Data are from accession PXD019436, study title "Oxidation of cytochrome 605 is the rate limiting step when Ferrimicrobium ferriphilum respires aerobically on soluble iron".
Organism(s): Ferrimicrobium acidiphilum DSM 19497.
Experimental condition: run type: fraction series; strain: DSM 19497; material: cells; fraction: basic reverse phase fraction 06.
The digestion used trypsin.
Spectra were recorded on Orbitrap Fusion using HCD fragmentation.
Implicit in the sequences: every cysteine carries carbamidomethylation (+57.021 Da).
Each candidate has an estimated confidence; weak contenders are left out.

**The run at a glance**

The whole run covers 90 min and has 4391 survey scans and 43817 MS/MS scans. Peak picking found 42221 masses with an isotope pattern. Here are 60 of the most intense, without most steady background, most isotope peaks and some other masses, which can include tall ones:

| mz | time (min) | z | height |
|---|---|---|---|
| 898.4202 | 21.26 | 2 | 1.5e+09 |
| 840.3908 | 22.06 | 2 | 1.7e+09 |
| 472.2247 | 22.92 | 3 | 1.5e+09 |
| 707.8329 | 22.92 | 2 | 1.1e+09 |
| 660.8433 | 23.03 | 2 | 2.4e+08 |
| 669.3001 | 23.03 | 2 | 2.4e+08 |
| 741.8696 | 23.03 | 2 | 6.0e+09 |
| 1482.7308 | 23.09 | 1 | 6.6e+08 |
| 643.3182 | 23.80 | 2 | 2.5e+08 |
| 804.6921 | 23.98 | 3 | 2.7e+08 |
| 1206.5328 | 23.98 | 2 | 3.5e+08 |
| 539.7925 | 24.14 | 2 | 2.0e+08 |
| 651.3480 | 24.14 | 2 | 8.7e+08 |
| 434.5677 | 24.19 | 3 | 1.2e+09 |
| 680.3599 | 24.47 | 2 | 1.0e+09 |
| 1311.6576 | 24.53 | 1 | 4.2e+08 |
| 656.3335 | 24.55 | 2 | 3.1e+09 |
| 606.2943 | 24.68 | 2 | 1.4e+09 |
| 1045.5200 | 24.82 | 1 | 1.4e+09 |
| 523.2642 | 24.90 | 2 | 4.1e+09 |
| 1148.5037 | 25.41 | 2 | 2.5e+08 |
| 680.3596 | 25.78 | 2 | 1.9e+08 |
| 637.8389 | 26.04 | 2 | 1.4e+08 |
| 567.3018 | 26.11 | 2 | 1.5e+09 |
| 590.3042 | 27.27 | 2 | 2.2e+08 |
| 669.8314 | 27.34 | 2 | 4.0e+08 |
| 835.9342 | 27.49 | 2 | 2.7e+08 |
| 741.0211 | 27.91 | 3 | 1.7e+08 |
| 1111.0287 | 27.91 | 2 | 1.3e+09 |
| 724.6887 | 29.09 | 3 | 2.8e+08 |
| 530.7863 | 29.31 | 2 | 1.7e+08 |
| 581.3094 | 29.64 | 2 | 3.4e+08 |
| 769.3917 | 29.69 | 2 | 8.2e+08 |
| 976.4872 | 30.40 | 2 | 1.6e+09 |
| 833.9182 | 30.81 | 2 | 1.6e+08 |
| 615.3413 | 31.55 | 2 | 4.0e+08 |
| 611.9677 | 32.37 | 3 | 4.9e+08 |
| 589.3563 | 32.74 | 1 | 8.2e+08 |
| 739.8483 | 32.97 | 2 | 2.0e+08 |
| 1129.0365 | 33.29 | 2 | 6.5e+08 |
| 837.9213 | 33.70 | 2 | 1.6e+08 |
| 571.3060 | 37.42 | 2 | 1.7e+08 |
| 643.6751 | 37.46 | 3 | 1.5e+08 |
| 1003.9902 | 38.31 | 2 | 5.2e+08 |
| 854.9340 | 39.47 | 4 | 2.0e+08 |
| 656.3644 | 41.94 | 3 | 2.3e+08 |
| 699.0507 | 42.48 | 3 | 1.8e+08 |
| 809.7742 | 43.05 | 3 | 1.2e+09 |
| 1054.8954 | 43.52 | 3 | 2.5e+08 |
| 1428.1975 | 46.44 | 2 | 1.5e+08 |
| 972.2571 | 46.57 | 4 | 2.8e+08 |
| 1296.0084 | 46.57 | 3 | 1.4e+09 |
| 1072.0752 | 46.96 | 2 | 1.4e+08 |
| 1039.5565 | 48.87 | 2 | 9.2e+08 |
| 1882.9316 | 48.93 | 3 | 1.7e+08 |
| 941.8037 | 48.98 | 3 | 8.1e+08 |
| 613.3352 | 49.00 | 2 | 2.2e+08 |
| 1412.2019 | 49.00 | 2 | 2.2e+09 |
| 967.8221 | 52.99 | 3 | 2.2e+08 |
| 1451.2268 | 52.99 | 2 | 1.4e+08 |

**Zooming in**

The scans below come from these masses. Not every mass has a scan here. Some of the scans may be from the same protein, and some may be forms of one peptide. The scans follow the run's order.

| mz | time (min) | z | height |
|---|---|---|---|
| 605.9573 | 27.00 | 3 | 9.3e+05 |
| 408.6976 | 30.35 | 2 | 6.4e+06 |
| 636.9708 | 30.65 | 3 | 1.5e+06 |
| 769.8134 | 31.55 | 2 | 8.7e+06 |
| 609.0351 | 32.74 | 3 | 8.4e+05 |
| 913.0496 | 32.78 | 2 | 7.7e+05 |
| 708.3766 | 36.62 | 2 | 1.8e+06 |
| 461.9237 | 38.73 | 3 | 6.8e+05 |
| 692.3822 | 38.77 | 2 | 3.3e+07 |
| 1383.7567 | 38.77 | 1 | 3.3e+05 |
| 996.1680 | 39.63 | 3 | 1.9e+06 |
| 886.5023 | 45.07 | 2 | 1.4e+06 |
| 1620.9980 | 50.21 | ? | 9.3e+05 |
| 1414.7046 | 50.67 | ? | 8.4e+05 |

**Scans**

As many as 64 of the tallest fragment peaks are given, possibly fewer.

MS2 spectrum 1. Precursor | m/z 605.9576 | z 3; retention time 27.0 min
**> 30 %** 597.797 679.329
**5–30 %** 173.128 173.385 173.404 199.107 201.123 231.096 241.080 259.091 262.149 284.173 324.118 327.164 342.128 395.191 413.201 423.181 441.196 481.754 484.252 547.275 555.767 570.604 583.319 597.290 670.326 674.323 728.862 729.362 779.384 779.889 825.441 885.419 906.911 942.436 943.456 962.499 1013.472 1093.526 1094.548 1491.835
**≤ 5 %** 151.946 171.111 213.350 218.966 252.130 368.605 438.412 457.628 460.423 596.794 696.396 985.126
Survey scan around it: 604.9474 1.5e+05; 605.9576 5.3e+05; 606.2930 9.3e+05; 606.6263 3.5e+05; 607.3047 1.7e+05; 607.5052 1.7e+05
ID: EETVYTMHELVAEHK - almost certain
Source protein: L-glyceraldehyde 3-phosphate reductase (gpr1, A0A0D8FWV0)
Assigned peaks: int. VA (171.111), int. TV-CO (173.128), int. TV (201.123), a2 (231.096), b2-H2O (241.080), b2 (259.091), y2 (284.173), b3-H2O (342.128), b4-H2O (441.196), y8(2+) (481.754), y4 (484.252), y9(2+) (547.275), y5 (583.319), y10(2+) (597.797), y11-H2O(2+) (670.326), y11(2+) (679.329), y6 (696.396), y12(2+) (728.862), y12(2+) 13C (729.362), y13(2+) (779.384), y13(2+) 13C (779.889), y7 (825.441), y8 (962.499), y9 (1093.526)

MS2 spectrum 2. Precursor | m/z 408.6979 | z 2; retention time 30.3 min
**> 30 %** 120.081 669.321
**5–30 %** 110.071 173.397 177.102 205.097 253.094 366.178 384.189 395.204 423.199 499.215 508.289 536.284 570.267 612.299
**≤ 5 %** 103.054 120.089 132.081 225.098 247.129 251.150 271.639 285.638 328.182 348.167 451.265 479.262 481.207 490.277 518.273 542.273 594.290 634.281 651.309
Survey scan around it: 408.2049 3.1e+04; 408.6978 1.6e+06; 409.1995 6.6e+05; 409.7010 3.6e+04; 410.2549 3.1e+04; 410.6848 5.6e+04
ID: FGLDHLD - almost certain
Source protein: L-glyceraldehyde 3-phosphate reductase (gpr1, A0A0D8FWV0)
Assigned peaks: imm. H (110.071), imm. F (120.081), a2 (177.102), b2 (205.097), int. DH-CO (225.098), y2 (247.129), int. HL (251.150), int. DH (253.094), b5(2+) (285.638), y3-H2O (366.178), y3 (384.189), int. GLDH (423.199), int. LDHL (479.262), y4-H2O (481.207), y4 (499.215), a5 (542.273), b5 (570.267), y5-H2O (594.290), y5 (612.299), y6-H2O (651.309), y6 (669.321)

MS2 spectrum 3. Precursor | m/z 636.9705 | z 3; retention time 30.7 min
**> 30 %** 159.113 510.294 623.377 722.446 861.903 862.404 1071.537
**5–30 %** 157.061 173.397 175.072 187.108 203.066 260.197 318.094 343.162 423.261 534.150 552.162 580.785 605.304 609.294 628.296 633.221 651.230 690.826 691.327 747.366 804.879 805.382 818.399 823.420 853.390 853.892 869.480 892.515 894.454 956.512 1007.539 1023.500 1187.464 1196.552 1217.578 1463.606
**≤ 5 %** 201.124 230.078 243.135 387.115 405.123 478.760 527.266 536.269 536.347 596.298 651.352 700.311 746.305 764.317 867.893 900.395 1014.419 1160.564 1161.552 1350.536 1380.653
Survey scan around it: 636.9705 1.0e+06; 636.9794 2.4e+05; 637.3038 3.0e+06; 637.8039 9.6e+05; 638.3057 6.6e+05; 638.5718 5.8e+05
ID: SVNDLYGHEAGDDYLIK - almost certain
Source protein: Response regulator PleD (pleD, A0A0D8FRH8)
Assigned peaks: a2 (159.113), b2 (187.108), y2 (260.197), int. NDL (343.162), y4 (536.347), y10(2+) (580.785), y11(2+) (609.294), y12(2+) (690.826), y12(2+) 13C (691.327), y13(2+) (747.366), y14(2+) (804.879), y14(2+) 13C (805.382), y7 (823.420), y15-NH3(2+) (853.390), y15-NH3(2+) 13C (853.892), y15(2+) (861.903), y15(2+) 13C (862.404), y8 (894.454), y9 (1023.500), y10 (1160.564), y11 (1217.578), y12 (1380.653)

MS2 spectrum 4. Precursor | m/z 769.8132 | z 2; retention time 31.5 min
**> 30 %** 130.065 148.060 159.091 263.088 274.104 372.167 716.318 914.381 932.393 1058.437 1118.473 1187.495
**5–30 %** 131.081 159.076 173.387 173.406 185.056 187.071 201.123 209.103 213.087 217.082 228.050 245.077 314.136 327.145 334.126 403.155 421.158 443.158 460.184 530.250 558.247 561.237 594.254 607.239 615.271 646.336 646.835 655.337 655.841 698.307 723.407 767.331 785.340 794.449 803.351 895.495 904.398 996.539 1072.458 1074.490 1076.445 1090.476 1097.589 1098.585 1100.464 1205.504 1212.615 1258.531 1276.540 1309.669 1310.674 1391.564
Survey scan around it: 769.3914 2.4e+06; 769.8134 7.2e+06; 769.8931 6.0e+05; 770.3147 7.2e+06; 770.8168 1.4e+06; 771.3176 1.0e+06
ID: AHYWGTSEWSADE - almost certain
Source protein: L-glyceraldehyde 3-phosphate reductase (gpr1, A0A0D8FWV0)
Assigned peaks: int. GT-CO (131.081), y1 (148.060), int. GT (159.076), imm. W (159.091), int. AD (187.071), b2 (209.103), int. SE (217.082), y2-H2O (245.077), y2 (263.088), int. SAD (274.104), y3 (334.126), b3 (372.167), y4 (421.158), int. WSAD (460.184), a4 (530.250), b4 (558.247), b10-H2O(2+) (594.254), y5 (607.239), b5 (615.271), b6-H2O (698.307), b6 (716.318), b7-H2O (785.340), b7 (803.351), a8 (904.398), b8-H2O (914.381), b8 (932.393), a9 (1090.476), b9-H2O (1100.464), b9 (1118.473), b10-H2O (1187.495), b10 (1205.504), b11-H2O (1258.531), b11 (1276.540), b12 (1391.564)

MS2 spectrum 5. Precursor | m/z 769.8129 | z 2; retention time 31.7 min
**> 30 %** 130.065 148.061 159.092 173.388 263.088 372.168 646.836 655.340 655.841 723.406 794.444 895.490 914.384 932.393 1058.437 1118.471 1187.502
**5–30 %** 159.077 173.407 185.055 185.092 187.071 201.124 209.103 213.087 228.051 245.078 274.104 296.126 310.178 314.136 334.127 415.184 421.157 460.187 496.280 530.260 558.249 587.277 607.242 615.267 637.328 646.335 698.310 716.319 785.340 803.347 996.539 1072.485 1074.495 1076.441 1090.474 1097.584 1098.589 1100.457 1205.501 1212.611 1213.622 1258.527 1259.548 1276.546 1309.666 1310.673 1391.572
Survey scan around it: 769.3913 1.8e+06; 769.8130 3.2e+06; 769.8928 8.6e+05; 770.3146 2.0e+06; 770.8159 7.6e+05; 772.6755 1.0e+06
The same precursor as scan 4 and at about the same time. Recurring here: that scan's b10, b11, b12, y1, y2, y3, y4 and y5.
ID: AHYWGTSEWSADE - almost certain
Source protein: L-glyceraldehyde 3-phosphate reductase (gpr1, A0A0D8FWV0)
Assigned peaks: y1 (148.061), int. GT (159.077), imm. W (159.092), int. AD (187.071), b2 (209.103), y2-H2O (245.078), y2 (263.088), int. SAD (274.104), y3 (334.127), b3 (372.168), y4 (421.157), int. WSAD (460.187), b4 (558.249), a5 (587.277), y5 (607.242), b5 (615.267), b6-H2O (698.310), b6 (716.319), b7-H2O (785.340), b7 (803.347), b8-H2O (914.384), b8 (932.393), a9 (1090.474), b9-H2O (1100.457), b9 (1118.471), b10-H2O (1187.502), b10 (1205.501), b11-H2O (1258.527), b11 (1276.546), b12 (1391.572)

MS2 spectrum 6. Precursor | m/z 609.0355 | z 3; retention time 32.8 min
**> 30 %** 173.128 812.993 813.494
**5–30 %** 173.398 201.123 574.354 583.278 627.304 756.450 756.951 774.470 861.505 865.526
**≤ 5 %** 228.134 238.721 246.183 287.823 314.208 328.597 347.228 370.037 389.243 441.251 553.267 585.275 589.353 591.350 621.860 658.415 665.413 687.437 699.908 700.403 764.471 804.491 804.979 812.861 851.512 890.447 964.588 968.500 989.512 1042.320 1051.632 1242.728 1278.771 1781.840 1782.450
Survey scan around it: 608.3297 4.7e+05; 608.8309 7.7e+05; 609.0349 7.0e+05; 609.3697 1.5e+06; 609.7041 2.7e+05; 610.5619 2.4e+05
ID: SILIRPGAGVSSIQVTVK - almost certain
Source protein: Bacterial membrane protein YfhO (FEAC_03120, A0A0D8FXK0)
Assigned peaks: a2 (173.128), b2 (201.123), int. QV (228.134), y2 (246.183), b3 (314.208), y3 (347.228), y5 (574.354), y13(2+) (621.860), y6 (687.437), y14(2+) (699.908), y15(2+) (756.450), y15(2+) 13C (756.951), y7 (774.470), y16-NH3(2+) (804.491), y16(2+) (812.993), y16(2+) 13C (813.494), y8 (861.505), b9 (865.526), b10 (964.588), b11 (1051.632), y13 (1242.728)

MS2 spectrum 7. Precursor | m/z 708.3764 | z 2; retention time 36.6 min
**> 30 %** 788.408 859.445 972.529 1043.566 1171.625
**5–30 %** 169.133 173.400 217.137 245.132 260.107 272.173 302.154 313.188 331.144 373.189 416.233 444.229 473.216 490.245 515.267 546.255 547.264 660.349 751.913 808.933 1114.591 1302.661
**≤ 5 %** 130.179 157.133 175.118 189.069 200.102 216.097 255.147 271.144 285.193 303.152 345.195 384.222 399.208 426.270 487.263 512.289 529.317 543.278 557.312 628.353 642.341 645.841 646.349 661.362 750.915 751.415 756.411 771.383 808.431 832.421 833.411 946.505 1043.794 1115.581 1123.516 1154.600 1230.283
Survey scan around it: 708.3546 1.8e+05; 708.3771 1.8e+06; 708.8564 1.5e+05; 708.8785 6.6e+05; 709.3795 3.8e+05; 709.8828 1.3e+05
ID: IMGAAIAQLGW(diox)PR - highly likely
Source protein: L-glyceraldehyde 3-phosphate reductase (gpr1, A0A0D8FWV0)
Assigned peaks: y1 (175.118), int. MG (189.069), int. AQ (200.102), a2 (217.137), b2 (245.132), y2-NH3 (255.147), int. MGA (260.107), y2 (272.173), b3 (302.154), int. IAQ (313.188), int. MGAA (331.144), a4 (345.195), b4 (373.189), int. AIAQ (384.222), a5 (416.233), int. IAQL (426.270), b5 (444.229), y3-NH3 (473.216), y3 (490.245), a6 (529.317), y4 (547.264), b6 (557.312), b7 (628.353), y5 (660.349), b8 (756.411), y6-NH3 (771.383), y6 (788.408), y7 (859.445), y8 (972.529), y9 (1043.566), y11-NH3 (1154.600), y11 (1171.625), y12 (1302.661)

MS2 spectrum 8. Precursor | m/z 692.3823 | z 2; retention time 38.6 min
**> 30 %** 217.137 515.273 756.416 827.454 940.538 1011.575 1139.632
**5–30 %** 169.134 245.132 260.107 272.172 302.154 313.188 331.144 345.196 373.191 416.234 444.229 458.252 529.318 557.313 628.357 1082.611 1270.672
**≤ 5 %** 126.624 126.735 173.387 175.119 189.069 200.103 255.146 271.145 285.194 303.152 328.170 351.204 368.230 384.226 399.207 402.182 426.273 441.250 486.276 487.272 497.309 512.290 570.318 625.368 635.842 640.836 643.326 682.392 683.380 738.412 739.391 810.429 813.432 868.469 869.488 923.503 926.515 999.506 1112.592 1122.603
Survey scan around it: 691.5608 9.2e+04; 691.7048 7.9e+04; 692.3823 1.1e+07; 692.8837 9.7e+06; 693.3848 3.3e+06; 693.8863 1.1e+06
Relative to scan 7, this peptide measures about 31.99 Da lighter. The peaks in common include scan 7's b2, b3, b4, b5, b6, b8, y1 and y2. Shifted by that mass: scan 7's y3 to 458.252, y4 to 515.273, y7 to 827.454, y8 to 940.538, y9 to 1011.575.
ID: IMGAAIAQLGWPR - almost certain
Source protein: L-glyceraldehyde 3-phosphate reductase (gpr1, A0A0D8FWV0)
Assigned peaks: y1 (175.119), int. MG (189.069), int. AQ (200.103), a2 (217.137), b2 (245.132), y2-NH3 (255.146), int. MGA (260.107), y2 (272.172), b3 (302.154), int. IAQ (313.188), int. MGAA (331.144), a4 (345.196), b4 (373.191), int. AIAQ (384.226), a5 (416.234), int. IAQL (426.273), b5 (444.229), y3 (458.252), y4 (515.273), a6 (529.318), b6 (557.313), y11(2+) (570.318), y12(2+) (635.842), precursor-H2O(2+) (683.380), b8 (756.416), y7-NH3 (810.429), y7 (827.454), b9 (869.488), y8-NH3 (923.503), b10 (926.515), y8 (940.538), y9 (1011.575), y10 (1082.611), b11 (1112.592), y11-NH3 (1122.603), y11 (1139.632), y12 (1270.672)

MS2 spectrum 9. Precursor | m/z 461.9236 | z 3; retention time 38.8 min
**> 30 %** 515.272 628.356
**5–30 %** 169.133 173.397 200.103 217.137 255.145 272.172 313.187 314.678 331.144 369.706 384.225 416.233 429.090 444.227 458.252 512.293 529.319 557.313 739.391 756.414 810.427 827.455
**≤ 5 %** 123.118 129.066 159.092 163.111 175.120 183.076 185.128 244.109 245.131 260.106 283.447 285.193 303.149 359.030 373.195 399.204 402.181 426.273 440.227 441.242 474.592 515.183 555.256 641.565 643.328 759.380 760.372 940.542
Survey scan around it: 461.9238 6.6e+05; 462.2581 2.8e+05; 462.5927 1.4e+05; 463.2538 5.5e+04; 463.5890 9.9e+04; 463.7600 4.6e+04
The same neutral mass as scan 8, in a different charge state and at about the same time. The peaks in common include scan 8's b6, b8, y1, y2, y3, y4, y7 and y8.
ID: IMGAAIAQLGWPR - almost certain
Source protein: L-glyceraldehyde 3-phosphate reductase (gpr1, A0A0D8FWV0)
Assigned peaks: int. GA (129.066), imm. W (159.092), y1 (175.120), int. AI (185.128), int. AQ (200.103), a2 (217.137), int. GW (244.109), b2 (245.131), y2-NH3 (255.145), int. MGA (260.106), y2 (272.172), int. IAQ (313.187), y5(2+) (314.678), int. MGAA (331.144), b4 (373.195), int. AIAQ (384.225), a5 (416.233), int. IAQL (426.273), b5 (444.227), y3 (458.252), y4 (515.272), a6 (529.319), b6 (557.313), b7 (628.356), b8-NH3 (739.391), b8 (756.414), y7-NH3 (810.427), y7 (827.455), y8 (940.542)

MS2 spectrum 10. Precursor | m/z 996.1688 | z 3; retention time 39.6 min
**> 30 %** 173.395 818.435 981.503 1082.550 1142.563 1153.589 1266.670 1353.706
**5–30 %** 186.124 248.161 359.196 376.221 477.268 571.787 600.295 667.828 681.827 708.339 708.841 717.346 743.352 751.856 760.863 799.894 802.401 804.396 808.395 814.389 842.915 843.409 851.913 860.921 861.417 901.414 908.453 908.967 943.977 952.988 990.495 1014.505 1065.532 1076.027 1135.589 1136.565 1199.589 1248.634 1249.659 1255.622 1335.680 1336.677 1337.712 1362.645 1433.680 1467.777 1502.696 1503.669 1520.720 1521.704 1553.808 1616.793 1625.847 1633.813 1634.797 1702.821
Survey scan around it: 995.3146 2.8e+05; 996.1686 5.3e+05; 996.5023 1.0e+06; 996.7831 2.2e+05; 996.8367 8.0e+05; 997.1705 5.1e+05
ID: NVFTHTNSIQGYASLSLATYNNLTQTK - almost certain
Source protein: Bacterial membrane protein YfhO (FEAC_03120, A0A0D8FXK0)
Assigned peaks: a2 (186.124), y2 (248.161), y3-NH3 (359.196), y3 (376.221), y4 (477.268), b10(2+) (571.787), b11(2+) (600.295), b12(2+) (681.827), b13-H2O(2+) (708.339), b13-NH3(2+) (708.841), b13(2+) (717.346), b14-H2O(2+) (751.856), b14(2+) (760.863), b15-H2O(2+) (808.395), b7 (814.389), y7 (818.435), b16-H2O(2+) (851.913), b16(2+) (860.921), b16(2+) 13C (861.417), b8 (901.414), b17-H2O(2+) (908.453), b18-H2O(2+) (943.977), b18(2+) (952.988), y8 (981.503), precursor-NH3(3+) (990.495), b9 (1014.505), y9-NH3 (1065.532), b20-H2O(2+) (1076.027), y9 (1082.550), y10-H2O (1135.589), y10-NH3 (1136.565), b10 (1142.563), y10 (1153.589), b11 (1199.589), y11-NH3 (1249.659), b23(2+) (1255.622), y11 (1266.670), y12-NH3 (1336.677), y12 (1353.706), b12 (1362.645), b13 (1433.680), b14-H2O (1502.696), b14 (1520.720), y14 (1553.808), b15 (1633.813), b16-H2O (1702.821)

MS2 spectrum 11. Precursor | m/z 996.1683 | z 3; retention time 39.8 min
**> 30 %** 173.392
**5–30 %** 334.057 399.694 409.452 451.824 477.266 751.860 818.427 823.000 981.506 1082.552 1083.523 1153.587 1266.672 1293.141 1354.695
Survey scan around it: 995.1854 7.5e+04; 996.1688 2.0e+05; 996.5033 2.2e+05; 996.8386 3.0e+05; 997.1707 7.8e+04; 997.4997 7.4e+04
The same precursor as scan 10 and at about the same time. Shared peaks include that scan's y4, y7, y8, y9, y10 and y11.
ID: NVFTHTNSIQGYASLSLATYNNLTQTK - about even
Source protein: Bacterial membrane protein YfhO (FEAC_03120, A0A0D8FXK0), if the peptide is right
Assigned peaks: y4 (477.266), b14-H2O(2+) (751.860), y7 (818.427), y8 (981.506), y9 (1082.552), y10 (1153.587), y11 (1266.672)

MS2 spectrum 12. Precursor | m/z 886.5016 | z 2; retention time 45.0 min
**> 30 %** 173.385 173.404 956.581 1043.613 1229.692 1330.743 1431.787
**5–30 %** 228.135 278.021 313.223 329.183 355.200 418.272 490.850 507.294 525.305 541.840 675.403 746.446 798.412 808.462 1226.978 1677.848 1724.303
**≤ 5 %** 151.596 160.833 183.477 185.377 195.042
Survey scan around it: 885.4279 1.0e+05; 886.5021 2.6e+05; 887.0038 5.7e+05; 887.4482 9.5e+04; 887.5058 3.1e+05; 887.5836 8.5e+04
ID: GIGLTTWSPLASGLLTGK - almost certain
Source protein: L-glyceraldehyde 3-phosphate reductase (gpr1, A0A0D8FWV0)
Assigned peaks: b3 (228.135), int. LASG (329.183), y4 (418.272), b6-H2O (525.305), y7 (675.403), y8 (746.446), b8-H2O (798.412), y10 (956.581), y11 (1043.613), y12 (1229.692), y13 (1330.743), y14 (1431.787)

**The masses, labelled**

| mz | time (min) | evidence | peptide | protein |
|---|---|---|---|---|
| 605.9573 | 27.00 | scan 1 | EETVYTMHELVAEHK | gpr1 |
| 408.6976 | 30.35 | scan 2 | FGLDHLD | gpr1 |
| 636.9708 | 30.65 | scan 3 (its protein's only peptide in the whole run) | SVNDLYGHEAGDDYLIK | pleD (rests on one peptide) |
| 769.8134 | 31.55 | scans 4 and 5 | AHYWGTSEWSADE | gpr1 |
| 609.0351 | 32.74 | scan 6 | SILIRPGAGVSSIQVTVK | Bacterial membrane protein YfhO (A0A0D8FXK0) |
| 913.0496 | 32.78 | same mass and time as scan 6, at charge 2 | SILIRPGAGVSSIQVTVK | Bacterial membrane protein YfhO (A0A0D8FXK0) |
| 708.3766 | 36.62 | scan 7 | IMGAAIAQLGW(diox)PR | gpr1 |
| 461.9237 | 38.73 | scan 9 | IMGAAIAQLGWPR | gpr1 |
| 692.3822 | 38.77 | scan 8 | IMGAAIAQLGWPR | gpr1 |
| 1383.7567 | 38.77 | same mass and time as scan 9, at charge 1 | IMGAAIAQLGWPR | gpr1 |
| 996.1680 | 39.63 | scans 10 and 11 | NVFTHTNSIQGYASLSLATYNNLTQTK | Bacterial membrane protein YfhO (A0A0D8FXK0) |
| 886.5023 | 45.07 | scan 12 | GIGLTTWSPLASGLLTGK | gpr1 |
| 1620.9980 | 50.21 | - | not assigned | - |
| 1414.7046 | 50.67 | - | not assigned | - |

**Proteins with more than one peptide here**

- Scans 1, 2, 4, 5, 7, 8, 9 and 12: 5 peptides of L-glyceraldehyde 3-phosphate reductase (gpr1, A0A0D8FWV0). These scans cover residues 62-74, 113-119, 133-160 and 203-220 of its 321 residues.
- Scans 6 and 10: 2 peptides of Bacterial membrane protein YfhO (FEAC_03120, A0A0D8FXK0). These scans cover residues 556-582 and 650-667 of its 874 residues. Scan 11 may belong here too.